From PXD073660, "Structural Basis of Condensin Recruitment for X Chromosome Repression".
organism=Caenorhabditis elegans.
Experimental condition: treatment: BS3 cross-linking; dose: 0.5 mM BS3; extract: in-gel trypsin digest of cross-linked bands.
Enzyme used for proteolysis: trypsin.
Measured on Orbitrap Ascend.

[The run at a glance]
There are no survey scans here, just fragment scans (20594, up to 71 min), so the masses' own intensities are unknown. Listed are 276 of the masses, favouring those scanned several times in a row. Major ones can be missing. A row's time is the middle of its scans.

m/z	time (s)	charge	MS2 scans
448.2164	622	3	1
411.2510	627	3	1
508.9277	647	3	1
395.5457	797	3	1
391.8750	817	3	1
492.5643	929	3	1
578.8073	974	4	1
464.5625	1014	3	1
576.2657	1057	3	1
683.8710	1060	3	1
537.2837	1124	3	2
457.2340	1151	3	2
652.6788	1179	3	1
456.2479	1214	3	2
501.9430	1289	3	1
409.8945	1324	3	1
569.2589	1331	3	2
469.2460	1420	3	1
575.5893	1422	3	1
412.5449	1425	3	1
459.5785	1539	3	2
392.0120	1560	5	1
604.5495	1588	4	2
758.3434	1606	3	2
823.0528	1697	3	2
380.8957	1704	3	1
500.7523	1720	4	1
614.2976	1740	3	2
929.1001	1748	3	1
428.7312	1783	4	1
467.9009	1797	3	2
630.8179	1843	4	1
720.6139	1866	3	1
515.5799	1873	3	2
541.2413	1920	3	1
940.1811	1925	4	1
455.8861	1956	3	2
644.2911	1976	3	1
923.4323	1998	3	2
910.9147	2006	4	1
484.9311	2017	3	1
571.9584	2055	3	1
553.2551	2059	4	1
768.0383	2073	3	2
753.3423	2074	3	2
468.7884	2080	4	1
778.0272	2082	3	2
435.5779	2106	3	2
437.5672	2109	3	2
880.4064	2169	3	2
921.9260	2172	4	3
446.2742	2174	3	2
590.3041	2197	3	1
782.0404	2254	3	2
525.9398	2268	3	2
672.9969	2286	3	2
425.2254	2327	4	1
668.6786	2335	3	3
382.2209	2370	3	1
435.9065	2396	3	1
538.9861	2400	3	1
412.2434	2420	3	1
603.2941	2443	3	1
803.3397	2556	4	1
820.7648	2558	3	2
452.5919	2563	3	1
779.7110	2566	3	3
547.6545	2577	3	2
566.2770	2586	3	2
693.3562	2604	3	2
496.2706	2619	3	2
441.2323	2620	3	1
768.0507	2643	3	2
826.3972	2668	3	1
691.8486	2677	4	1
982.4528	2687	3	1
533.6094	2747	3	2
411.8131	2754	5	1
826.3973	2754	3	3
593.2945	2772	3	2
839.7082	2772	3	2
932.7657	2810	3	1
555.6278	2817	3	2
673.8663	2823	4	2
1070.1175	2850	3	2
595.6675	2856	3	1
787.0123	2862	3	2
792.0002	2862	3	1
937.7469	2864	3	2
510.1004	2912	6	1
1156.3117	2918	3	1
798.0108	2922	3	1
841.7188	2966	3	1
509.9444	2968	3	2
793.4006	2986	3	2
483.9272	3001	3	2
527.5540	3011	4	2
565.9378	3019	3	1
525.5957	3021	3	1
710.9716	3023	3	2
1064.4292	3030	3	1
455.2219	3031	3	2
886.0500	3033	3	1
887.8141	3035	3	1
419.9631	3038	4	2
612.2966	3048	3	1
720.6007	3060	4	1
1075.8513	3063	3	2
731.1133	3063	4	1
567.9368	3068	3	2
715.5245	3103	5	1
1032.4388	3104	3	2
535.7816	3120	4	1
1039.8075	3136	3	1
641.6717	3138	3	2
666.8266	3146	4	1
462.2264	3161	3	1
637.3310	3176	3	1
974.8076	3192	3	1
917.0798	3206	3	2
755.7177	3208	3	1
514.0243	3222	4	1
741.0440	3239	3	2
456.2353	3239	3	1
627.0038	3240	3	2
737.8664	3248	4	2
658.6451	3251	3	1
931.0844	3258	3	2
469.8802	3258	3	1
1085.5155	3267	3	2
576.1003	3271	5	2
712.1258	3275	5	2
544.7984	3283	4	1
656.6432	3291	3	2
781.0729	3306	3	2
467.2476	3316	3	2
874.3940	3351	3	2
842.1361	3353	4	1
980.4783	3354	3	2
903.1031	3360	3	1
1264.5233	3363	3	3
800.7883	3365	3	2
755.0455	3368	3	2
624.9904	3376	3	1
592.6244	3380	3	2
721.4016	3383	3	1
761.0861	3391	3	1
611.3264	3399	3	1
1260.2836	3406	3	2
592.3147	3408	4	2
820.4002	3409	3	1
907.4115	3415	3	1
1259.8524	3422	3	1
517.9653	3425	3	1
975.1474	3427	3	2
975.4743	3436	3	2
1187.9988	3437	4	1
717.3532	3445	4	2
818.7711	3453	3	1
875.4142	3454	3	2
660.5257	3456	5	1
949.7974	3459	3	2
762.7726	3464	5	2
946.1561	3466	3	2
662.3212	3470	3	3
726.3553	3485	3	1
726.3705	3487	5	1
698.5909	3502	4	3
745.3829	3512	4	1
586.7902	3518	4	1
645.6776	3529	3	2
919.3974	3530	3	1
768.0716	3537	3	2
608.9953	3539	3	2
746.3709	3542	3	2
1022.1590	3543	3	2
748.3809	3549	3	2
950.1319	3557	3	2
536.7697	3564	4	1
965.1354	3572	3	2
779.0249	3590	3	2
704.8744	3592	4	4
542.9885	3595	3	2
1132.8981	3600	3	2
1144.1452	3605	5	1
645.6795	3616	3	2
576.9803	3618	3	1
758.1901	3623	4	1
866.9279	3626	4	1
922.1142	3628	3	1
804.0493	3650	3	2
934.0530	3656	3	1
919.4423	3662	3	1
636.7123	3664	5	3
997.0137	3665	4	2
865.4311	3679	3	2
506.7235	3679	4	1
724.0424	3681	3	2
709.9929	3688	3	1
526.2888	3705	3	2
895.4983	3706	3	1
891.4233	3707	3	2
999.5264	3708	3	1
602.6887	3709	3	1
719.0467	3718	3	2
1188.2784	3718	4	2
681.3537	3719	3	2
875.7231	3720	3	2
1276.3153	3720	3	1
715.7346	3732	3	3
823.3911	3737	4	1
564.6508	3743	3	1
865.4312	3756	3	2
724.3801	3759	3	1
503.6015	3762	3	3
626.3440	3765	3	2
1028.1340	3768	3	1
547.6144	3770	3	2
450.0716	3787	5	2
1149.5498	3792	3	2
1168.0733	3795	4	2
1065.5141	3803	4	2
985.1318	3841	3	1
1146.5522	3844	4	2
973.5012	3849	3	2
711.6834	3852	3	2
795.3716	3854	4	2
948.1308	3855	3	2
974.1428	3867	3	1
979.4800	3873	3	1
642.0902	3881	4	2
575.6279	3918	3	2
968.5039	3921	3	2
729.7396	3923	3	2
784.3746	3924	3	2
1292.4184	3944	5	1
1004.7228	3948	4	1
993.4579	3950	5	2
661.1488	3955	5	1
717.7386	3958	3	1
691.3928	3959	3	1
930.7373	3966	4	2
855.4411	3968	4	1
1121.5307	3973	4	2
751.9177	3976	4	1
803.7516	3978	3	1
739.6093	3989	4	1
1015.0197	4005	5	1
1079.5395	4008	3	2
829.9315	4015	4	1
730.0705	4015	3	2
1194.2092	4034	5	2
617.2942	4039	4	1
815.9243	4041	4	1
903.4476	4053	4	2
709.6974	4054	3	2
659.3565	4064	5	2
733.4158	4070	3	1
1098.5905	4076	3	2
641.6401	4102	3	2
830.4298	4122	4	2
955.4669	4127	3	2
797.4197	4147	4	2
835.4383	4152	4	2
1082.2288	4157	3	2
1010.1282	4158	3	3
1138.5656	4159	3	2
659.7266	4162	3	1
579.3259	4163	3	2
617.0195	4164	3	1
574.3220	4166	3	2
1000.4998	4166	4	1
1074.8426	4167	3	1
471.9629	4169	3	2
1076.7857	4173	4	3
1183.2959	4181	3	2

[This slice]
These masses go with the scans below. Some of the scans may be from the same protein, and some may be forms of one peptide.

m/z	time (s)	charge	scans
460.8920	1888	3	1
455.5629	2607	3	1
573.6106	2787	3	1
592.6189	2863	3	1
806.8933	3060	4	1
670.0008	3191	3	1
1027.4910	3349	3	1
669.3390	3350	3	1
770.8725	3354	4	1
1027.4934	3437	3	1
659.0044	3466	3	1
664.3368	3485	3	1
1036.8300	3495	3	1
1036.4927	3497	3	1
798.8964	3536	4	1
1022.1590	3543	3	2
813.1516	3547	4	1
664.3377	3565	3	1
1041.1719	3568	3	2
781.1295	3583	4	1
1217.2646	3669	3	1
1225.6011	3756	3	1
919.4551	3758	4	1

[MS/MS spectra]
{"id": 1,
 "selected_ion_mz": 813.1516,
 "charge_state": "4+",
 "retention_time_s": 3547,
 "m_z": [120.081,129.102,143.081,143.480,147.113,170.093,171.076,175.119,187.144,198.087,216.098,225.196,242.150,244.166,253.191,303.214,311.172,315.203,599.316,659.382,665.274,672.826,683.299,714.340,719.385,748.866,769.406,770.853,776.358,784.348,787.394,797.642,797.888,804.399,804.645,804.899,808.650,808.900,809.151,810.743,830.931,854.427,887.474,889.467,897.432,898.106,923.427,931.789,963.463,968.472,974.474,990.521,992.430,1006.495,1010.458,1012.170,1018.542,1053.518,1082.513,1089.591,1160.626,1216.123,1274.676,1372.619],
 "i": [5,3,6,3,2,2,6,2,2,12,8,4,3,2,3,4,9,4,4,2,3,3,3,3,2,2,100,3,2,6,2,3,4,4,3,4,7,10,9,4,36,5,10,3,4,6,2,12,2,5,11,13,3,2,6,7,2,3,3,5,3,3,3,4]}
Likeliest peptide: [+57.0215]-GTLQTMMAENIRDNTELNAVTTELQDRK (confidence 65%)
Source protein: Chromosome condensation protein dpy-27 (dpy-27, P48996), if the peptide is right
Ion assignments: y1-H2O (129.102), y1 (147.113), b2-H2O (198.087), b2 (216.098), y2 (303.214), b3-H2O (311.172), y5 (659.382), precursor-H2O++++ (808.650), precursor-NH3++++ (808.900), precursor-NH3++++ isotope (809.151), y21+++ (810.743), y22+++ (854.427), y7 (889.467), y23+++ (898.106), y24+++ (931.789), y25+++ (974.474), y8 (990.521), y26+++ (1012.170), y9 (1089.591), y10 (1160.626), y11 (1274.676)

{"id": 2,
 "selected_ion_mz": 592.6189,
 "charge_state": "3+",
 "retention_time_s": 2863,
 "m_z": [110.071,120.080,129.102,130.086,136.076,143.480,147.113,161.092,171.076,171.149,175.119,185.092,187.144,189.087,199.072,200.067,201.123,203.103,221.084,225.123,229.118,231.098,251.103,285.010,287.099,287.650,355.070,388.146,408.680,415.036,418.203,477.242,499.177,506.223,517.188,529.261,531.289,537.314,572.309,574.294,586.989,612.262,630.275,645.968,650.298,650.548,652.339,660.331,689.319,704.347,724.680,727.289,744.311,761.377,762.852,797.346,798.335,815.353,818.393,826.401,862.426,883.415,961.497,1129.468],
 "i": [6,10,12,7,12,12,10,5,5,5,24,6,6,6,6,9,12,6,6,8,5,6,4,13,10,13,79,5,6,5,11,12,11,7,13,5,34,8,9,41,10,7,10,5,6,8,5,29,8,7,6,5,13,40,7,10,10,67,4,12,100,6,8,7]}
Likeliest peptide: D[+57.0215]NTELNAVTTELQDR (confidence 40%) / [+57.0215]-DNTELNAVTTELQDR (confidence 30%)
Source protein: Chromosome condensation protein dpy-27 (dpy-27, P48996), if the peptide is right
Ion assignments, assuming the first: y1 (175.119), TT-H2O internal (185.092), VT internal (201.123), TT internal (203.103), TE internal (231.098), b2 (287.099), b3 (388.146), y3 (418.203), b4-H2O (499.177), b4 (517.188), y4 (531.289), b5-H2O (612.262), b5 (630.275), y5 (660.331), b6-NH3 (727.289), b6 (744.311), y6 (761.377), b7-H2O (797.346), b7-NH3 (798.335), b7 (815.353), y7 (862.426), y8 (961.497)

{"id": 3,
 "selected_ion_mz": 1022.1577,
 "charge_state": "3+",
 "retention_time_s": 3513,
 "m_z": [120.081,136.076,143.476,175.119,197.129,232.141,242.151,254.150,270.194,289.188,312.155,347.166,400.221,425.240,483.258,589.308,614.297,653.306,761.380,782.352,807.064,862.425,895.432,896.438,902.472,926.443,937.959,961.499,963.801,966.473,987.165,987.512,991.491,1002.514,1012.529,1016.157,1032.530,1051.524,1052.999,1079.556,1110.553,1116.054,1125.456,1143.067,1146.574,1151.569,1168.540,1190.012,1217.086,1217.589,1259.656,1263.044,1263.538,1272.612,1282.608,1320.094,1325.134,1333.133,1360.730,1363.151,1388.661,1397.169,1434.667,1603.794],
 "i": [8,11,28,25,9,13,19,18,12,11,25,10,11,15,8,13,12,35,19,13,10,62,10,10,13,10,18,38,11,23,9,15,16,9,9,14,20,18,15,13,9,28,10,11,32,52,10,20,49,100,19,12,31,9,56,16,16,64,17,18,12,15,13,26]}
Likeliest peptide: GTLQTMMAENIRDNTELNAVTTELQDR (confidence 99%)
Source protein: Chromosome condensation protein dpy-27 (dpy-27, P48996)
Ion assignments: y1 (175.119), LQ internal (242.151), b3-H2O (254.150), IR internal (270.194), b4 (400.221), b5-H2O (483.258), b6-H2O (614.297), y6 (761.380), y7 (862.425), y16++ (937.959), y8 (961.499), precursor-H2O+++ (1016.157), y9 (1032.530), y18++ (1051.524), y19++ (1116.054), y20-NH3++ (1143.067), y10 (1146.574), y20++ (1151.569), y21++ (1217.086), y21++ isotope (1217.589), y11 (1259.656), y22++ (1282.608), y23++ (1333.133), y24-NH3++ (1388.661), y24++ (1397.169), y14 (1603.794)

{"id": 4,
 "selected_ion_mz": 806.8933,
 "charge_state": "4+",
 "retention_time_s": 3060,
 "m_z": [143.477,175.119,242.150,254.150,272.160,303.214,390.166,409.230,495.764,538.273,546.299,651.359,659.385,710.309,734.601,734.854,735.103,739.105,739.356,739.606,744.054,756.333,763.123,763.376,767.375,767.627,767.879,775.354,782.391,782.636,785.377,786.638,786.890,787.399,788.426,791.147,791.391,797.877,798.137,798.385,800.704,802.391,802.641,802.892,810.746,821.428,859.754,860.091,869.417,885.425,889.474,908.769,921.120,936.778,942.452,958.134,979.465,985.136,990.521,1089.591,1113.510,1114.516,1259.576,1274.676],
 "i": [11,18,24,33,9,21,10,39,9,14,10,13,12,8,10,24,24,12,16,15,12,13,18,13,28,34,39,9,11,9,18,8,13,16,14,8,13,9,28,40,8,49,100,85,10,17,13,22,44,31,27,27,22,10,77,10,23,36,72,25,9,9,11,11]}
Likeliest peptide: GTLQTM[+15.9949]M[+15.9949]AENIRDNTELNAVTTELQDRK (confidence 99%)
Source protein: Chromosome condensation protein dpy-27 (dpy-27, P48996)
Ion assignments: b3-H2O (254.150), b3 (272.160), y2 (303.214), y8++ (495.764), y4 (546.299), y5 (659.385), y25++++ (739.105), y25++++ isotope (739.356), y25++++ 2nd isotope (739.606), y19+++ (744.054), y26++++ (767.375), y26++++ isotope (767.627), y26++++ 2nd isotope (767.879), y6 (788.426), precursor-H2O++++ (802.391), precursor-NH3++++ (802.641), precursor-NH3++++ isotope (802.892), y21+++ (810.746), y22+++ (859.754), y22+++ isotope (860.091), y7 (889.474), y23+++ (908.769), y24+++ (942.452), y25+++ (985.136), y8 (990.521), y9 (1089.591), y11 (1274.676)
Likely also present: M[+15.9949]TDGHVVLPYEC[+57.0215]ISM[+15.9949]IEPHR [z=3] - y1 (175.119), y3 (409.230), y4 (538.273), y5 (651.359), b7 (756.333), b8 (869.417), y7 (885.425)

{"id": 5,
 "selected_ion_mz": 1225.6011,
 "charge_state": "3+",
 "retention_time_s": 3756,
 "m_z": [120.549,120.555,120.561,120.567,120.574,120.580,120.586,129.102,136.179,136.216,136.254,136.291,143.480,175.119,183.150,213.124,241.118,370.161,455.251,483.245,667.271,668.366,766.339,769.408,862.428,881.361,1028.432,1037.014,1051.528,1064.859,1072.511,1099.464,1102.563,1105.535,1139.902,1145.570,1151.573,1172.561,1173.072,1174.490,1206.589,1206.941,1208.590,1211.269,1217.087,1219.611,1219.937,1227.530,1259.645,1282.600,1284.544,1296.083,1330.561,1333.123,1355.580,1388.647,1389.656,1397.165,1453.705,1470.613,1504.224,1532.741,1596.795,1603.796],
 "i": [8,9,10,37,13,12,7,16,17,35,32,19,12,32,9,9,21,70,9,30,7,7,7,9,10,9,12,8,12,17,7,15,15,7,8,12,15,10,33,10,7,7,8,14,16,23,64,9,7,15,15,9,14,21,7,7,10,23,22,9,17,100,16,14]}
Relative to scan 3, the neutral mass is about 610.33 Da heavier. The peaks in common include scan 3's y11, y14, y18++, y20++, y21++, y22++, y23++ and y24++.
Likeliest peptide: [+26.0157]-VDELKGTLQTMMAENIRDNTELNAVTTELQDR (confidence 90%)
Source protein: Chromosome condensation protein dpy-27 (dpy-27, P48996)
Ion assignments: y1 (175.119), a2 (213.124), b2 (241.118), b3 (370.161), a4 (455.251), b4 (483.245), b6 (668.366), b7 (769.408), y7 (862.428), y18++ (1051.528), y30+++ (1145.570), y20++ (1151.573), b21++ (1208.590), y21++ (1217.087), precursor-H2O+++ (1219.611), precursor-NH3+++ (1219.937), y11 (1259.645), y22++ (1282.600), y23++ (1333.123), y24-NH3++ (1388.647), y24++ (1397.165), y25++ (1453.705), y26++ (1504.224), y27++ (1532.741), y28++ (1596.795), y14 (1603.796)

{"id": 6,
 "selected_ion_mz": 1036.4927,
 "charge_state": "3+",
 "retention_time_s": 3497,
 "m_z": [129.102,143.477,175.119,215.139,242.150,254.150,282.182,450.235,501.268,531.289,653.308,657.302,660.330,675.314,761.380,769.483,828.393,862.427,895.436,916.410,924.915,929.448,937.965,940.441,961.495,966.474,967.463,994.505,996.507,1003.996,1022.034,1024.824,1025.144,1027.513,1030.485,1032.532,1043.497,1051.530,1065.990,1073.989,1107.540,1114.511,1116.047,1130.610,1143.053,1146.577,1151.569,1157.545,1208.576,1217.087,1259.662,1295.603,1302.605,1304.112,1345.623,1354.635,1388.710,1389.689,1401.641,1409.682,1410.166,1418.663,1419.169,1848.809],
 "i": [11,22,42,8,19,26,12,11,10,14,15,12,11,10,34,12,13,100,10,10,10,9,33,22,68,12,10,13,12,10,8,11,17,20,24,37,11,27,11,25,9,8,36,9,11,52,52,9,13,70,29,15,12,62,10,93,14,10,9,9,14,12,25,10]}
Likeliest peptide: no peptide assigned

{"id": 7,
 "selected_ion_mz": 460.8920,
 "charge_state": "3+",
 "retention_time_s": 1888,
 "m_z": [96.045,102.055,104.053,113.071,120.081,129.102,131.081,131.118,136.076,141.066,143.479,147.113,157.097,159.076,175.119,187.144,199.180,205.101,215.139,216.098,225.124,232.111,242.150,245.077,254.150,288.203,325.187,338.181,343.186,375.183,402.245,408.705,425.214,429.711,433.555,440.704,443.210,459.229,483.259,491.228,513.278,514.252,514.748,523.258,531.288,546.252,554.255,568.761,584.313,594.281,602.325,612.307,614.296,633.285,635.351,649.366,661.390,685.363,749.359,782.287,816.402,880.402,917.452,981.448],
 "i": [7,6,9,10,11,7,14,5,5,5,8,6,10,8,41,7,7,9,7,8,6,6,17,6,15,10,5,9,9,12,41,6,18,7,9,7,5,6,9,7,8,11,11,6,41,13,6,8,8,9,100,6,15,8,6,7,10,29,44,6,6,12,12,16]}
Relative to scan 3, the neutral mass is about 1683.80 Da lighter. The peaks in common include scan 3's y1. Shifted by that mass, divided by the ion's charge: that scan's y21++ to 375.183 (y6++ here), y22++ to 440.704 (y7++ here), y23++ to 491.228 (y8++ here).
Likeliest peptide: GTLQTMM[+15.9949]AENIR (confidence 99%)
Source protein: Chromosome condensation protein dpy-27 (dpy-27, P48996)
Ion assignments: E immonium (102.055), M immonium (104.053), a2 (131.081), b2-H2O (141.066), b2 (159.076), y1 (175.119), TL-CO internal (187.144), TL internal (215.139), LQ internal (242.150), b3-H2O (254.150), y2 (288.203), y6-CH4SO++ (343.186), y6++ (375.183), y3 (402.245), y7-CH4SO++ (408.705), y7++ (440.704), y8-CH4SO++ (459.229), b5-H2O (483.259), y8++ (491.228), y4-H2O (513.278), y4 (531.288), y9-H2O++ (546.252), y5-H2O (584.313), y5 (602.325), b6-H2O (614.296), y6-CH4SO (685.363), y6 (749.359), y7-CH4SO (816.402), y7 (880.402), y8-CH4SO (917.452), y8 (981.448)

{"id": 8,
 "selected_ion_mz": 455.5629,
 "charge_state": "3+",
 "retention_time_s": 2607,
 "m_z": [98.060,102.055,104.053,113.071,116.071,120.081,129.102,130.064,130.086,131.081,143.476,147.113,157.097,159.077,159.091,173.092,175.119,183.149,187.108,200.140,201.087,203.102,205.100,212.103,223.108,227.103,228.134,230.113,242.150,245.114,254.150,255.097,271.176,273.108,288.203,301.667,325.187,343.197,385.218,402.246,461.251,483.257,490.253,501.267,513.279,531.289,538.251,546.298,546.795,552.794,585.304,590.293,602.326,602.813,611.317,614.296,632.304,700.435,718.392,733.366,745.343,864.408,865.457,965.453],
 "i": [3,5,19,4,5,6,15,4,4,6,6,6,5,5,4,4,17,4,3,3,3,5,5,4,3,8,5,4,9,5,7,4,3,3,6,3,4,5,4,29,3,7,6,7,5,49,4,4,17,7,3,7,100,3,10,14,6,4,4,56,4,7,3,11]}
Against scan 7, the neutral mass is about 15.99 Da lighter. The peaks in common include that scan's b2, y1, y2, y3, y4 and y5. Moved by the same mass: scan 7's y6 to 733.366, y7 to 864.408, y8 to 965.453.
Likeliest peptide: GTLQTMMAENIR (confidence 90%)
Source protein: Chromosome condensation protein dpy-27 (dpy-27, P48996)
Ion assignments: E immonium (102.055), M immonium (104.053), a2 (131.081), b2 (159.077), AE-CO internal (173.092), y1 (175.119), NI-CO internal (200.140), AE internal (201.087), QT-H2O internal (212.103), NI internal (228.134), QT internal (230.113), LQ internal (242.150), b3-H2O (254.150), y2-NH3 (271.176), y2 (288.203), y5++ (301.667), TLQ-H2O internal (325.187), TLQ internal (343.197), y3-NH3 (385.218), y3 (402.246), b5-H2O (483.257), b5 (501.267), y4-H2O (513.279), y4 (531.289), y9-H2O++ (538.251), y5-NH3 (585.304), y5 (602.326), b6-H2O (614.296), b6 (632.304), y6 (733.366), b7-H2O (745.343), y7 (864.408), y8 (965.453)

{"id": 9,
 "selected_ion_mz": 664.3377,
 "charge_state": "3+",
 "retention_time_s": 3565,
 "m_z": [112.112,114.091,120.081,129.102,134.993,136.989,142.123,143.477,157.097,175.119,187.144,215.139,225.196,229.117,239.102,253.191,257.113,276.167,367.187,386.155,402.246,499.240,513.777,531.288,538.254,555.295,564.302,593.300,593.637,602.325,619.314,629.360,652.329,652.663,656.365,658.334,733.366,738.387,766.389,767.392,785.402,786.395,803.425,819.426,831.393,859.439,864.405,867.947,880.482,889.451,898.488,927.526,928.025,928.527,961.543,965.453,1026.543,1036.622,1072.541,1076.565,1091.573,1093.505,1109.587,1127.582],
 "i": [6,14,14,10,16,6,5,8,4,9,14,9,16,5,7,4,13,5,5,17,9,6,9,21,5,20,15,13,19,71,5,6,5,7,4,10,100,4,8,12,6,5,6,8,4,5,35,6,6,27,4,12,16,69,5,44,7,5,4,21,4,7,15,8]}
Compared with scan 8, this peptide measures about 626.32 Da heavier. Shared peaks include that scan's y1, y3, y4, y5, y6, y7 and y8. Shifted by that mass: that scan's b2 to 785.402 (b7 here).
Likeliest peptide: [+42.0106]-VDELKGTLQTMMAENIR (confidence 60%)
Source protein: Chromosome condensation protein dpy-27 (dpy-27, P48996), if the peptide is right
Ion assignments: a1 (114.091), y1 (175.119), TL-CO internal (187.144), TL internal (215.139), a2 (229.117), b2-H2O (239.102), b2 (257.113), y6++ (367.187), b3 (386.155), y3 (402.246), b4 (499.240), b9++ (513.777), y4 (531.288), y9-H2O++ (538.254), b10-H2O++ (555.295), b10++ (564.302), y5 (602.325), precursor-H2O+++ (658.334), y6 (733.366), b7-H2O (767.392), b7 (785.402), y14++ (803.425), y15-NH3++ (859.439), y7 (864.405), y15++ (867.947), b8-H2O (880.482), b8 (898.488), y8 (965.453), b9 (1026.543), y9 (1093.505), b10-H2O (1109.587)

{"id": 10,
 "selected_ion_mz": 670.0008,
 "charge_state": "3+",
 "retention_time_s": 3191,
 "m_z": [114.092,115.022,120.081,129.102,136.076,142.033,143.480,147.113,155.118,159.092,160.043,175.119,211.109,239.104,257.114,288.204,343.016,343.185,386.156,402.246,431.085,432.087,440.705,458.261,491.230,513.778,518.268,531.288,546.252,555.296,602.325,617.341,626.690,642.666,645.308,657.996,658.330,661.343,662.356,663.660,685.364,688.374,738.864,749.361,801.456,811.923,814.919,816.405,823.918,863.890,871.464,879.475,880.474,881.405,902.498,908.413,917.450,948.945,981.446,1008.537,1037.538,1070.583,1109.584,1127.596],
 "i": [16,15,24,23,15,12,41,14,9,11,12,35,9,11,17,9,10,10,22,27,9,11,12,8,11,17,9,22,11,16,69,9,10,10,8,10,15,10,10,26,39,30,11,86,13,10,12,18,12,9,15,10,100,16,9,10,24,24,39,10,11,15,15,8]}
Compared with scan 7, the neutral mass is about 627.33 Da heavier. Recurring here: scan 7's y2, y3, y4, y5, y6, y7++, y8 and y8++.
Likeliest peptide: VDELK[+43.0058]GTLQTMM[+15.9949]AENIR (confidence 60%) / [+43.0058]-VDELKGTLQTMM[+15.9949]AENIR (confidence 25%)
Source protein: Chromosome condensation protein dpy-27 (dpy-27, P48996)
Ion assignments, assuming the first: y1 (175.119), y2 (288.204), y3 (402.246), y7++ (440.705), y8++ (491.230), y4 (531.288), y9-H2O++ (546.252), y5 (602.325), y6-CH4SO (685.364), y6 (749.361), y7-CH4SO (816.405), y14-H2O++ (823.918), y8-CH4SO (917.450), y8 (981.446)

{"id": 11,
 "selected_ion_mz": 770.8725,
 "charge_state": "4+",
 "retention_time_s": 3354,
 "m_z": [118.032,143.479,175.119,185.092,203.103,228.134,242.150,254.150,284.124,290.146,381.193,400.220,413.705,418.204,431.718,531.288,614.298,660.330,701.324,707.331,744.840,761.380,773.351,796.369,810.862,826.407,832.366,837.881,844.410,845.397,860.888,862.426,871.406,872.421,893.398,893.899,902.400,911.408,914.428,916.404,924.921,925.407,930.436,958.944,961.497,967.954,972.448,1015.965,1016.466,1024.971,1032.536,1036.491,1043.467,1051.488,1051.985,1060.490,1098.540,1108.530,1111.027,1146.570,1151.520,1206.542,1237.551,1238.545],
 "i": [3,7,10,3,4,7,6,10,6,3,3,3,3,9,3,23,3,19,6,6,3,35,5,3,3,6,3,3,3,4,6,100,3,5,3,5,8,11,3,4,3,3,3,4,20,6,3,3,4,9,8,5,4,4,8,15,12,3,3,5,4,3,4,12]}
Against scan 3, the neutral mass is about 16.01 Da heavier. The peaks in common include scan 3's b4, y1, y6, y7, y8, y9 and y10.
Likeliest peptide: GTLQTMM[+15.9949]AENIRDNTELNAVTTELQDR (confidence 80%) / GTLQTM[+15.9949]MAENIRDNTELNAVTTELQDR (confidence 15%)
Source protein: Chromosome condensation protein dpy-27 (dpy-27, P48996)
Ion assignments, assuming the first: y1 (175.119), TT-H2O internal (185.092), TT internal (203.103), NI internal (228.134), LQ internal (242.150), b3-H2O (254.150), y2 (290.146), y6++ (381.193), b4 (400.220), y3 (418.204), y7++ (431.718), y4 (531.288), b6-H2O (614.298), y5 (660.330), y6 (761.380), b14++ (796.369), b8-H2O (832.366), b15-H2O++ (837.881), y7-H2O (844.410), y7-NH3 (845.397), y7 (862.426), b16-H2O++ (902.400), b16++ (911.408), b17-H2O++ (958.944), y8 (961.497), b17++ (967.954), b18-H2O++ (1015.965), b18-NH3++ (1016.466), b18++ (1024.971), y9 (1032.536), b19-H2O++ (1051.488), b19-NH3++ (1051.985), b19++ (1060.490), y10 (1146.570), b11 (1206.542)

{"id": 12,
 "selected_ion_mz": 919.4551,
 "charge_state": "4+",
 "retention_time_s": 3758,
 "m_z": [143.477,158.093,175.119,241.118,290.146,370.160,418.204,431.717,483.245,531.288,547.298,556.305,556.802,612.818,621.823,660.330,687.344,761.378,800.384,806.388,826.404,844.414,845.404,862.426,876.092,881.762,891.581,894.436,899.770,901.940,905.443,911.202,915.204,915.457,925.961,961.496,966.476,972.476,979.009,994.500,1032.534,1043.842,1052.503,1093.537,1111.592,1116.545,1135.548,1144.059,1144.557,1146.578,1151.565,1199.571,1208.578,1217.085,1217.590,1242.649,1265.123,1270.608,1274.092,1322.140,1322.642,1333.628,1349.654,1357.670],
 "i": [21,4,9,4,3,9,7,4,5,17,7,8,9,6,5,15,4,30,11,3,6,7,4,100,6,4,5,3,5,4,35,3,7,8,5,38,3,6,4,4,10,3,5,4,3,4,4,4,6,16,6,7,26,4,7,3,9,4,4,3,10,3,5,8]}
Same neutral mass as scan 5, at another charge and at about the same time. Shared peaks include that scan's b2, b3, b4, b21++, y1, y7, y20++ and y21++.
Likeliest peptide: [+26.0157]-VDELKGTLQTMMAENIRDNTELNAVTTELQDR (confidence 65%)
Source protein: Chromosome condensation protein dpy-27 (dpy-27, P48996), if the peptide is right
Ion assignments: y1-NH3 (158.093), y1 (175.119), b2 (241.118), y2 (290.146), b3 (370.160), y3 (418.204), y7++ (431.717), b4 (483.245), y4 (531.288), b10-H2O++ (547.298), b10++ (556.305), b10++ isotope (556.802), b11-H2O++ (612.818), b11++ (621.823), y5 (660.330), b12++ (687.344), y6 (761.378), b15++ (844.414), y7-NH3 (845.404), y7 (862.426), b23+++ (881.762), b24+++ (905.443), precursor-NH3++++ (915.204), precursor-NH3++++ isotope (915.457), y8 (961.496), b17++ (979.009), y17++ (994.500), y9 (1032.534), b19++ (1093.537), b10 (1111.592), b20-NH3++ (1135.548), b20++ (1144.059), b20++ isotope (1144.557), y10 (1146.578), y20++ (1151.565), b21-H2O++ (1199.571), b21++ (1208.578), y21++ (1217.085), y21++ isotope (1217.590), b11 (1242.649), b22++ (1265.123), y22-NH3++ (1274.092), b23++ (1322.140), b24++ (1357.670)

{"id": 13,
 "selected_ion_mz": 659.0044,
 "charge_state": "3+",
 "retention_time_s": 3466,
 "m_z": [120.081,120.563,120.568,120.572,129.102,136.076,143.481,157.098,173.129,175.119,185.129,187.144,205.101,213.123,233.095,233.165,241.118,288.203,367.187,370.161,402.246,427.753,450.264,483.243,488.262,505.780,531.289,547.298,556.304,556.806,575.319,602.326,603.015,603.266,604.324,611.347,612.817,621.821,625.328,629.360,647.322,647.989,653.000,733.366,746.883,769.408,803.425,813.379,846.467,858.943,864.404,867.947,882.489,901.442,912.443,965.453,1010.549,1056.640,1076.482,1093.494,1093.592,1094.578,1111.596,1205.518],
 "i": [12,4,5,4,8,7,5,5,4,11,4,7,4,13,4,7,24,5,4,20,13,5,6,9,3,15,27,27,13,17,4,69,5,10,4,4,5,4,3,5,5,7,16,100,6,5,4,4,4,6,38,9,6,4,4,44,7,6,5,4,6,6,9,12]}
Compared with scan 5, the neutral mass is about 1699.79 Da lighter. Shared peaks include that scan's b2, b3, b4, b7 and y1. Shifted by that mass, divided by the ion's charge: that scan's y21++ to 367.187 (y6++ here), y28++ to 746.883 (y13++ here).
Likeliest peptide: [+26.0157]-VDELKGTLQTMMAENIR (confidence 70%)
Source protein: Chromosome condensation protein dpy-27 (dpy-27, P48996), if the peptide is right
Ion assignments: y1 (175.119), TM-CO internal (205.101), a2 (213.123), TM internal (233.095), b2 (241.118), y2 (288.203), y6++ (367.187), b3 (370.161), y3 (402.246), b4 (483.243), b9++ (505.780), y4 (531.289), b10-H2O++ (547.298), b10++ (556.304), b10++ isotope (556.806), y5 (602.326), b11-H2O++ (612.817), b11++ (621.821), precursor-H2O+++ (653.000), y6 (733.366), y13++ (746.883), b7 (769.408), y14++ (803.425), y15-H2O++ (858.943), y7 (864.404), y15++ (867.947), b8 (882.489), y8 (965.453), b9 (1010.549), y9-NH3 (1076.482), b10-H2O (1093.592), b10-NH3 (1094.578), b10 (1111.596)

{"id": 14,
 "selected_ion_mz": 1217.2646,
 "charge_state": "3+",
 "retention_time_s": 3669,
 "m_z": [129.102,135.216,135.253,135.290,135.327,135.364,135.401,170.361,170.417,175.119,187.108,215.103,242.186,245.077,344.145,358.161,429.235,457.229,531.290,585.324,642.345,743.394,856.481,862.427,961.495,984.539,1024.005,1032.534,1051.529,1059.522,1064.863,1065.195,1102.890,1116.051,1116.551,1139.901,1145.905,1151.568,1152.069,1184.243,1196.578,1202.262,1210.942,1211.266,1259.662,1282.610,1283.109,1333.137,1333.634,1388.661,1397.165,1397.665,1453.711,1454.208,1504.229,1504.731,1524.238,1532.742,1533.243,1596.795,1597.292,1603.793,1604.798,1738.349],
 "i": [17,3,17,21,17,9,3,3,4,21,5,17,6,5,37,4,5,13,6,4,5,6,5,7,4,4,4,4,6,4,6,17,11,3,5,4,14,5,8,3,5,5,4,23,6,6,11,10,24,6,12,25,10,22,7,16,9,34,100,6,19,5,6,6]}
Likeliest peptide: VDELKGTLQTMMAENIRDNTELNAVTTELQDR via the M+1 peak (confidence 90%)
Source protein: Chromosome condensation protein dpy-27 (dpy-27, P48996)
Ion assignments: y1 (175.119), a2 (187.108), b2 (215.103), LK internal (242.186), DE internal (245.077), b3 (344.145), DEL internal (358.161), a4 (429.235), b4 (457.229), y4 (531.290), b5 (585.324), b6 (642.345), b7 (743.394), b8 (856.481), y7 (862.427), y8 (961.495), b9 (984.539), y9 (1032.534), y18++ (1051.529), y19++ (1116.051), y19++ isotope (1116.551), y20++ (1151.568), y20++ isotope (1152.069), precursor-H2O+++ (1210.942), precursor-NH3+++ (1211.266), y11 (1259.662), y22++ (1282.610), y22++ isotope (1283.109), y23++ (1333.137), y23++ isotope (1333.634), y24-NH3++ (1388.661), y24++ (1397.165), y24++ isotope (1397.665), y25++ (1453.711), y25++ isotope (1454.208), y26++ (1504.229), y26++ isotope (1504.731), y27-NH3++ (1524.238), y27++ (1532.742), y27++ isotope (1533.243), y28++ (1596.795), y28++ isotope (1597.292), y14 (1603.793), y14 isotope (1604.798)

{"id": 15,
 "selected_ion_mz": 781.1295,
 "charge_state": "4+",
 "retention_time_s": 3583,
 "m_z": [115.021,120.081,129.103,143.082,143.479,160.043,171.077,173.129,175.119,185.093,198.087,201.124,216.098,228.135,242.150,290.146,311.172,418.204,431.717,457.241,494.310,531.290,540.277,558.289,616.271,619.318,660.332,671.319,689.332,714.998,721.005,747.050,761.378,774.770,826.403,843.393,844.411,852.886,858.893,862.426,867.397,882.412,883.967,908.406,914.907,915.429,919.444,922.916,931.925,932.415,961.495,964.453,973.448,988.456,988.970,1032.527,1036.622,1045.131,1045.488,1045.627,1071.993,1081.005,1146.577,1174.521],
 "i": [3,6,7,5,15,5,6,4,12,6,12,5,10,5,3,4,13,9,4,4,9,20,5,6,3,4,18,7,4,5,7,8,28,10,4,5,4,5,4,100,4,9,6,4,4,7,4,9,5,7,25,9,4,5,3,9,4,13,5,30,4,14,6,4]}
Compared with scan 3, this peptide measures about 57.04 Da heavier. The peaks in common include that scan's y1, y6, y7, y8, y9 and y10.
Likeliest peptide: [+57.0215]-GTLQTMMAENIRDNTELNAVTTELQDR (confidence 70%)
Source protein: Chromosome condensation protein dpy-27 (dpy-27, P48996), if the peptide is right
Ion assignments: VT-CO internal (173.129), y1 (175.119), b2-H2O (198.087), VT internal (201.124), b2 (216.098), NI internal (228.135), LQ internal (242.150), y2 (290.146), b3-H2O (311.172), y3 (418.204), y7++ (431.717), b4 (457.241), y4 (531.290), b5-H2O (540.277), b5 (558.289), y5 (660.332), b6-H2O (671.319), b6 (689.332), y6 (761.378), y7-H2O (844.411), b15-NH3++ (858.893), y7 (862.426), b15++ (867.397), b16-H2O++ (922.916), b16++ (931.925), y8 (961.495), b17++ (988.456), y9 (1032.527), b18++ (1045.488), b19-H2O++ (1071.993), b19++ (1081.005), y10 (1146.577)

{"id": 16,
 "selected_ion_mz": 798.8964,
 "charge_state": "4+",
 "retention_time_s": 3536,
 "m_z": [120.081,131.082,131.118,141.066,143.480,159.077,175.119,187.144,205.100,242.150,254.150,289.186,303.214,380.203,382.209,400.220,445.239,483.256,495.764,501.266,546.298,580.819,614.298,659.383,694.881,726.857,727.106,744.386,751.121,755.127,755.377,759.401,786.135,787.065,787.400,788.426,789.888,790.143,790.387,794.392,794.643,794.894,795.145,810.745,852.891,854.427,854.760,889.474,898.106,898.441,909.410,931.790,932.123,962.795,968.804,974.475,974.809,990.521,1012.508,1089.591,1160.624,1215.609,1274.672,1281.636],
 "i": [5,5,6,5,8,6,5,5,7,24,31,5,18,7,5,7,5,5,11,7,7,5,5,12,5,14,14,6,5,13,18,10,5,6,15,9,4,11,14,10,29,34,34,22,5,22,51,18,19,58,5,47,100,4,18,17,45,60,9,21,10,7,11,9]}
Compared with scan 4, the neutral mass is about 31.99 Da lighter. The peaks in common include that scan's y5, y6, y7, y8, y8++, y9, y11 and y21+++. Moved by the same mass, divided by the ion's charge: that scan's y23+++ to 898.106, y24+++ to 931.790, y25+++ to 974.475.
Likeliest peptide: GTLQTMMAENIRDNTELNAVTTELQDRK (confidence 99%)
Source protein: Chromosome condensation protein dpy-27 (dpy-27, P48996)
Ion assignments: a2 (131.082), b2-H2O (141.066), b2 (159.077), LQ internal (242.150), b3-H2O (254.150), y2 (303.214), b4-H2O (382.209), b4 (400.220), y7++ (445.239), b5-H2O (483.256), y8++ (495.764), b5 (501.266), y4 (546.298), y10++ (580.819), b6-H2O (614.298), y5 (659.383), y20+++ (787.065), y20+++ isotope (787.400), y6 (788.426), precursor-H2O++++ (794.392), precursor-NH3++++ (794.643), precursor-NH3++++ isotope (794.894), precursor-NH3++++ 2nd isotope (795.145), y21+++ (810.745), y22+++ (854.427), y22+++ isotope (854.760), y7 (889.474), y23+++ (898.106), y23+++ isotope (898.441), y24+++ (931.790), y24+++ isotope (932.123), y25+++ (974.475), y25+++ isotope (974.809), y8 (990.521), y9 (1089.591), y10 (1160.624), y21++ (1215.609), y11 (1274.672)

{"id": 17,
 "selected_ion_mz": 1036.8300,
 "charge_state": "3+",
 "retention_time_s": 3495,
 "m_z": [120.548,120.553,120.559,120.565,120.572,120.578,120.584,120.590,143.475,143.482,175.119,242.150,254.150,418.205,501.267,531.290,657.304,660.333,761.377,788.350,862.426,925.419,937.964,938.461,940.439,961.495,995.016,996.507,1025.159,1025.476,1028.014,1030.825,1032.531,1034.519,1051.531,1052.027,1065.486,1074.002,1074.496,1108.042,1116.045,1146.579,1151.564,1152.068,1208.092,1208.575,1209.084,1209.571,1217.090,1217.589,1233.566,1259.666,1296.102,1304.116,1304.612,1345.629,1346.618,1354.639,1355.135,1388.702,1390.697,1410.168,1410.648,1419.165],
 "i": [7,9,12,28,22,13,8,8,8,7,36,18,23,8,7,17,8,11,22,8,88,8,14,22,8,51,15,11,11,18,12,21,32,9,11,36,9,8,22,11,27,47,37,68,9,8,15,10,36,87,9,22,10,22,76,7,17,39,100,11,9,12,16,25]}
Relative to scan 3, this peptide measures about 44.02 Da heavier. Shared peaks include that scan's y9, y10, y11, y16++, y18++, y19++, y20++ and y21++. Moved by the same mass, divided by the ion's charge: scan 3's y23++ to 1355.135, y24++ to 1419.165.
Likeliest peptide: GTLQT[+27.9949]M[+15.9949]MAENIRDNTELNAVTTELQDR (confidence 85%)
Source protein: Chromosome condensation protein dpy-27 (dpy-27, P48996)
Ion assignments: y1 (175.119), LQ internal (242.150), b3-H2O (254.150), y3 (418.205), y4 (531.290), y5 (660.333), y6 (761.377), y7 (862.426), b16++ (925.419), y16++ (937.964), y16++ isotope (938.461), y8 (961.495), precursor-H2O+++ (1030.825), y9 (1032.531), y18++ (1051.531), b19-H2O++ (1065.486), b19++ (1074.496), y19++ (1116.045), y10 (1146.579), y20++ (1151.564), y20++ isotope (1152.068), y21-H2O++ (1208.092), y21-NH3++ (1208.575), y21-NH3++ isotope (1209.084), y21++ (1217.090), y21++ isotope (1217.589), y11 (1259.666), y23-NH3++ (1346.618), y23++ (1355.135), y12 (1388.702), b25++ (1410.168), y24-NH3++ (1410.648), y24++ (1419.165)

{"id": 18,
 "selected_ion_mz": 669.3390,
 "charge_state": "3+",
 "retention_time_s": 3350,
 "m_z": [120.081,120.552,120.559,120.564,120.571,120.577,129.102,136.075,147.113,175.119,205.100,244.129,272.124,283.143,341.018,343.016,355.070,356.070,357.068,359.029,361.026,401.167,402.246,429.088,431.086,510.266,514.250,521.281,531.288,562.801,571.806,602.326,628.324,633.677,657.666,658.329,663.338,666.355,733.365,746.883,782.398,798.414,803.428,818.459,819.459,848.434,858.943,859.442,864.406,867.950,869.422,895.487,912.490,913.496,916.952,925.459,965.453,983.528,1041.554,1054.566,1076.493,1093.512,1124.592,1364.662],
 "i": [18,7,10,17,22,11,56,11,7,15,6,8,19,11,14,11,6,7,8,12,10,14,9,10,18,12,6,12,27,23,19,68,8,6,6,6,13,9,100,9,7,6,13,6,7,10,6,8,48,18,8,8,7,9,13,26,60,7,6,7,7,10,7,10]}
Against scan 8, this peptide measures about 641.33 Da heavier. Shared peaks include scan 8's y1, y3, y4, y5, y6, y7 and y8.
Likeliest peptide: [+57.0215]-VDELKGTLQTMMAENIR (confidence 60%) / VD[+57.0215]ELKGTLQTMMAENIR (confidence 15%)
Source protein: Chromosome condensation protein dpy-27 (dpy-27, P48996), if the peptide is right
Ion assignments, assuming the first: a1 (129.102), y1 (175.119), a2 (244.129), b2 (272.124), b3 (401.167), y3 (402.246), b4 (514.250), b9++ (521.281), y4 (531.288), b10-H2O++ (562.801), b10++ (571.806), y5 (602.326), b11-H2O++ (628.324), precursor-H2O+++ (663.338), y6 (733.365), y13++ (746.883), b7-H2O (782.398), y14++ (803.428), y15-H2O++ (858.943), y15-H2O++ isotope (859.442), y7 (864.406), y15++ (867.950), b8-H2O (895.487), b8 (913.496), y16-NH3++ (916.952), y16++ (925.459), y8 (965.453), b9 (1041.554), y9-NH3 (1076.493), y9 (1093.512), b10-H2O (1124.592), y12 (1364.662)

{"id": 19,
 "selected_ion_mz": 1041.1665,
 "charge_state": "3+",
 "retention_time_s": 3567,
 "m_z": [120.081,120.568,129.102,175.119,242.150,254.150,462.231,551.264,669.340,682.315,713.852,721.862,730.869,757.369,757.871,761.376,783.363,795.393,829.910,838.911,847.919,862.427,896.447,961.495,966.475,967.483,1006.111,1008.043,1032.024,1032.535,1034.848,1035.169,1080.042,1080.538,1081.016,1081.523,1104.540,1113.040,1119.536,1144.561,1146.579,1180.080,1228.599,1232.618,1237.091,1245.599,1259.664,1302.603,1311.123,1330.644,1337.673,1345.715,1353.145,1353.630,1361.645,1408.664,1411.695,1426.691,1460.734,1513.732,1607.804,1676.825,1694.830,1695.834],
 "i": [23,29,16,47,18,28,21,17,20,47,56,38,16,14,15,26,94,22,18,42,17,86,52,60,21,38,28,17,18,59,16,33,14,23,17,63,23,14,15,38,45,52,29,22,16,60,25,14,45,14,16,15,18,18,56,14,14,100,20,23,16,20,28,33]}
Likeliest peptide: GTLQTMMAENIRD[+57.0215]NTELNAVTTELQDR (confidence 35%) / GTLQTMMAENIRDNTE[+57.0215]LNAVTTELQDR (confidence 35%)
Source protein: Chromosome condensation protein dpy-27 (dpy-27, P48996), if the peptide is right
Ion assignments, assuming the first: y1 (175.119), b3-H2O (254.150), y6 (761.376), y7 (862.427), y8 (961.495), y16++ (966.475), y9 (1032.535), precursor-H2O+++ (1035.169), y18++ (1080.042), y18++ isotope (1080.538), b19++ (1081.016), y19++ (1144.561), y10 (1146.579), y20++ (1180.080), y21-NH3++ (1237.091), y21++ (1245.599), y11 (1259.664), y22-NH3++ (1302.603), y22++ (1311.123), y23-NH3++ (1353.145), y23++ (1361.645)

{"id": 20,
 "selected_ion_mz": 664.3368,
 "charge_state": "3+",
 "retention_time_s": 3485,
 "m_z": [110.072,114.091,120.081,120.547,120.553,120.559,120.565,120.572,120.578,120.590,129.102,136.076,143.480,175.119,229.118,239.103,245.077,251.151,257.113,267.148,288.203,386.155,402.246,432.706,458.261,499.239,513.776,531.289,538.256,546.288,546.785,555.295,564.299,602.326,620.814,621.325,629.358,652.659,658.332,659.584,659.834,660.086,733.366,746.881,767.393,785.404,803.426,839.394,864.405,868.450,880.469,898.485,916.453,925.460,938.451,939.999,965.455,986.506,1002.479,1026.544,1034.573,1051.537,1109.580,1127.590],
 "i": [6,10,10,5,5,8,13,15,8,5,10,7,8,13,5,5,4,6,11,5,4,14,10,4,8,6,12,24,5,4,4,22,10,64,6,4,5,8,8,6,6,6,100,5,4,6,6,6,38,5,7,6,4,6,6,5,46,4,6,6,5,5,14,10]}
Relative to scan 8, the neutral mass is about 626.32 Da heavier. The peaks in common include that scan's y1, y2, y3, y4, y5, y6, y7 and y8. Moved by the same mass: that scan's b2 to 785.404 (b7 here), b5 to 1127.590 (b10 here).
Likeliest peptide: [+42.0106]-VDELKGTLQTMMAENIR (confidence 80%)
Source protein: Chromosome condensation protein dpy-27 (dpy-27, P48996), if the peptide is right
Ion assignments: a1 (114.091), y1 (175.119), a2 (229.118), b2-H2O (239.103), DE internal (245.077), b2 (257.113), y2 (288.203), b3 (386.155), y3 (402.246), y7++ (432.706), b4 (499.239), b9++ (513.776), y4 (531.289), y9-H2O++ (538.256), b10-H2O++ (555.295), b10++ (564.299), y5 (602.326), b11-H2O++ (620.814), precursor-H2O+++ (658.332), y6 (733.366), y13++ (746.881), b7-H2O (767.393), b7 (785.404), y14++ (803.426), y7 (864.405), b8-H2O (880.469), b8 (898.485), y16-H2O++ (916.453), y16++ (925.460), y8 (965.455), b9 (1026.544), b10-H2O (1109.580), b10 (1127.590)

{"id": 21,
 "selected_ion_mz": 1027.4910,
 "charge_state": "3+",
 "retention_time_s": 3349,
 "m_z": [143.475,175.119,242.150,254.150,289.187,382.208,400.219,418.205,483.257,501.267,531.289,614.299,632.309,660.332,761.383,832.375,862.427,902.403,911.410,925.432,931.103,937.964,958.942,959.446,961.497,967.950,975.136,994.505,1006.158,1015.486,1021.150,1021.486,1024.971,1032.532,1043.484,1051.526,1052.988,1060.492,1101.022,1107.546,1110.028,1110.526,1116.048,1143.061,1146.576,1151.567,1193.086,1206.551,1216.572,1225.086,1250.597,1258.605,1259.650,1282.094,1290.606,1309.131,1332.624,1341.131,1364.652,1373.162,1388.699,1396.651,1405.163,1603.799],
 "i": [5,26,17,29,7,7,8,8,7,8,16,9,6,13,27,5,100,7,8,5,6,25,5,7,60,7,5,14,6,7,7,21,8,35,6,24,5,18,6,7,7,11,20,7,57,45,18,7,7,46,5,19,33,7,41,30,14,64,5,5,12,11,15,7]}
Compared with scan 3, the neutral mass is about 16.00 Da heavier. The peaks in common include that scan's y9, y10, y11, y14, y16++, y18++, y19++ and y20++. Moved by the same mass, divided by the ion's charge: scan 3's y21++ to 1225.086, y22++ to 1290.606, y23++ to 1341.131, y24++ to 1405.163.
Likeliest peptide: GTLQTMM[+15.9949]AENIRDNTELNAVTTELQDR (confidence 99%)
Source protein: Chromosome condensation protein dpy-27 (dpy-27, P48996)
Ion assignments: y1 (175.119), LQ internal (242.150), b3-H2O (254.150), b4-H2O (382.208), b4 (400.219), y3 (418.205), b5-H2O (483.257), b5 (501.267), y4 (531.289), b6-H2O (614.299), b6 (632.309), y5 (660.332), y6 (761.383), b8-H2O (832.375), y7 (862.427), b16-H2O++ (902.403), b16++ (911.410), y16++ (937.964), b17-H2O++ (958.942), b17-NH3++ (959.446), y8 (961.497), b17++ (967.950), y17++ (994.505), precursor-CH4SO+++ (1006.158), precursor-H2O+++ (1021.486), b18++ (1024.971), y9 (1032.532), y18++ (1051.526), b19++ (1060.492), b20-H2O++ (1101.022), y19-NH3++ (1107.546), b20++ (1110.028), b20++ isotope (1110.526), y19++ (1116.048), y20-NH3++ (1143.061), y10 (1146.576), y20++ (1151.567), y21-CH4SO++ (1193.086), b11 (1206.551), y21-NH3++ (1216.572), y21++ (1225.086), y22-CH4SO++ (1258.605), y11 (1259.650), y22-NH3++ (1282.094), y22++ (1290.606), y23-CH4SO++ (1309.131), y23-NH3++ (1332.624), y23++ (1341.131), y24-CH4SO++ (1373.162), y12 (1388.699), y24-NH3++ (1396.651), y24++ (1405.163), y14 (1603.799)

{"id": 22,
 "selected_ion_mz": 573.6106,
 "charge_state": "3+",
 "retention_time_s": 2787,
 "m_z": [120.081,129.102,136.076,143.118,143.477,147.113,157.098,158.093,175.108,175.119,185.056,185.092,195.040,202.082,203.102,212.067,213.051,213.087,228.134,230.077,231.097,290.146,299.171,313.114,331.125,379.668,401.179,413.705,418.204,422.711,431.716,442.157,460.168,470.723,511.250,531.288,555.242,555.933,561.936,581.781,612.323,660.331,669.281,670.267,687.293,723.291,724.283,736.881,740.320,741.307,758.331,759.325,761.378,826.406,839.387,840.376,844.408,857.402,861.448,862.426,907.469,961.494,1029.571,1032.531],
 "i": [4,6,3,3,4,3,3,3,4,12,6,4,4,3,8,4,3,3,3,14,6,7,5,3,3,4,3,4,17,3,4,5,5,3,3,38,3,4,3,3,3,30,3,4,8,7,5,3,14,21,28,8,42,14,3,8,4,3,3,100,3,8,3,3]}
Relative to scan 3, this peptide measures about 1345.64 Da lighter. Shared peaks include scan 3's y1, y6, y7, y8 and y9.
Likeliest peptide: DNTELNAVTTELQDR (confidence 99%)
Source protein: Chromosome condensation protein dpy-27 (dpy-27, P48996)
Ion assignments: y1-NH3 (158.093), TT-CO internal (175.108), y1 (175.119), TT-H2O internal (185.092), a2 (202.082), TT internal (203.102), b2-H2O (212.067), b2-NH3 (213.051), TE-H2O internal (213.087), LN internal (228.134), b2 (230.077), TE internal (231.097), y2 (290.146), LNA internal (299.171), b3-H2O (313.114), b3 (331.125), y3-NH3 (401.179), y3 (418.204), y7-H2O++ (422.711), y7++ (431.716), b4-H2O (442.157), b4 (460.168), y4 (531.288), b5-H2O (555.242), y5 (660.331), b6-H2O (669.281), b6-NH3 (670.267), b6 (687.293), b7-H2O (740.320), b7-NH3 (741.307), b7 (758.331), y6 (761.378), b8-H2O (839.387), b8-NH3 (840.376), y7-H2O (844.408), b8 (857.402), y7 (862.426), y8 (961.494), y9 (1032.531)

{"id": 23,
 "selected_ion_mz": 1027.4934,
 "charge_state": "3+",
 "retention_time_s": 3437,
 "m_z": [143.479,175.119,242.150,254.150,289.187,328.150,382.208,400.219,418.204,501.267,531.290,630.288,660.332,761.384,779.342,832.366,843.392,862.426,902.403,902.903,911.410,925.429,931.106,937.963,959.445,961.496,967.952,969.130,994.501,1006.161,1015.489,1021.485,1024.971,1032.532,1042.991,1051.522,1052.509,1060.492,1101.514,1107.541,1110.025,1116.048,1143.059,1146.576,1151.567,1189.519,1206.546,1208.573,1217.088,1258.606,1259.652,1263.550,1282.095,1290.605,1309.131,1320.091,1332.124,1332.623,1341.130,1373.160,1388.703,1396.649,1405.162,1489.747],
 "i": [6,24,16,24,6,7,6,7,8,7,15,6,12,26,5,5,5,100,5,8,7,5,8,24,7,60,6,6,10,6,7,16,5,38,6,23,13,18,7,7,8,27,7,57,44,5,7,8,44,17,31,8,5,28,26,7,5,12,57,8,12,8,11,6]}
The same precursor as scan 21. A modification may sit on another residue here, which would move the fragments between the two sites. The peaks in common include that scan's y16++, y17++, y18++, y19++, y20++, y22++, y23++ and y24++.
Likeliest peptide: GTLQTM[+15.9949]MAENIRDNTELNAVTTELQDR (confidence 98%)
Source protein: Chromosome condensation protein dpy-27 (dpy-27, P48996)
Ion assignments: y1 (175.119), LQ internal (242.150), b3-H2O (254.150), b4-H2O (382.208), b4 (400.219), y3 (418.204), b5 (501.267), y4 (531.290), b6-H2O (630.288), y5 (660.332), y6 (761.384), b7 (779.342), b8-H2O (832.366), y7 (862.426), b16-H2O++ (902.403), b16-NH3++ (902.903), b16++ (911.410), y16++ (937.963), b17-NH3++ (959.445), y8 (961.496), b17++ (967.952), y17++ (994.501), precursor-CH4SO+++ (1006.161), precursor-H2O+++ (1021.485), b18++ (1024.971), y9 (1032.532), y18++ (1051.522), b19++ (1060.492), b20-NH3++ (1101.514), y19-NH3++ (1107.541), b20++ (1110.025), y19++ (1116.048), y20-NH3++ (1143.059), y10 (1146.576), y20++ (1151.567), b11-NH3 (1189.519), b11 (1206.546), y21-NH3++ (1208.573), y21++ (1217.088), y22-CH4SO++ (1258.606), y11 (1259.652), y22-NH3++ (1282.095), y22++ (1290.605), y23-CH4SO++ (1309.131), b24++ (1332.124), y23-NH3++ (1332.623), y23++ (1341.130), y24-CH4SO++ (1373.160), y12 (1388.703), y24-NH3++ (1396.649), y24++ (1405.162), y13 (1489.747)

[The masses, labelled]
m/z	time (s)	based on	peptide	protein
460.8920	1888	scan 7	GTLQTMM[+15.9949]AENIR	dpy-27
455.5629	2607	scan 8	GTLQTMMAENIR	dpy-27
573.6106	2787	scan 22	DNTELNAVTTELQDR	dpy-27
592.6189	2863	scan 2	D[+57.0215]NTELNAVTTELQDR (only a guess)	dpy-27, if the peptide is right
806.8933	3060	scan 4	GTLQTM[+15.9949]M[+15.9949]AENIRDNTELNAVTTELQDRK	dpy-27
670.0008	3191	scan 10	VDELK[+43.0058]GTLQTMM[+15.9949]AENIR (site uncertain)	dpy-27
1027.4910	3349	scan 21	GTLQTMM[+15.9949]AENIRDNTELNAVTTELQDR	dpy-27
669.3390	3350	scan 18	[+57.0215]-VDELKGTLQTMMAENIR (uncertain)	dpy-27, if the peptide is right
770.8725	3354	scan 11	GTLQTMM[+15.9949]AENIRDNTELNAVTTELQDR (site uncertain)	dpy-27
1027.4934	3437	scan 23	GTLQTM[+15.9949]MAENIRDNTELNAVTTELQDR	dpy-27
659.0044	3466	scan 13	[+26.0157]-VDELKGTLQTMMAENIR (uncertain)	dpy-27, if the peptide is right
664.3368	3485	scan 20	[+42.0106]-VDELKGTLQTMMAENIR (uncertain)	dpy-27, if the peptide is right
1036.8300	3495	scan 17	GTLQT[+27.9949]M[+15.9949]MAENIRDNTELNAVTTELQDR	dpy-27
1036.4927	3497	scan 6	unlabelled	-
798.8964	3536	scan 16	GTLQTMMAENIRDNTELNAVTTELQDRK	dpy-27
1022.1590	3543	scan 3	GTLQTMMAENIRDNTELNAVTTELQDR	dpy-27
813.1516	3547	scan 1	[+57.0215]-GTLQTMMAENIRDNTELNAVTTELQDRK (uncertain)	dpy-27, if the peptide is right
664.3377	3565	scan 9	[+42.0106]-VDELKGTLQTMMAENIR (uncertain)	dpy-27, if the peptide is right
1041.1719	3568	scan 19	GTLQTMMAENIRD[+57.0215]NTELNAVTTELQDR (only a guess)	dpy-27, if the peptide is right
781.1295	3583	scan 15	[+57.0215]-GTLQTMMAENIRDNTELNAVTTELQDR (uncertain)	dpy-27, if the peptide is right
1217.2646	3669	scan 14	VDELKGTLQTMMAENIRDNTELNAVTTELQDR via the M+1 peak	dpy-27
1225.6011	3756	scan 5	[+26.0157]-VDELKGTLQTMMAENIRDNTELNAVTTELQDR	dpy-27
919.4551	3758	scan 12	[+26.0157]-VDELKGTLQTMMAENIRDNTELNAVTTELQDR (uncertain)	dpy-27, if the peptide is right

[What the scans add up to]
- Scans 3, 4, 5, 7, 8, 10, 11, 14, 16, 17, 21, 22 and 23: 6 peptides of Chromosome condensation protein dpy-27 (dpy-27, P48996). These scans cover residues 529-561 of its 1469 residues. Scans 1, 2, 9, 12, 13, 15, 18, 19 and 20 may belong here too.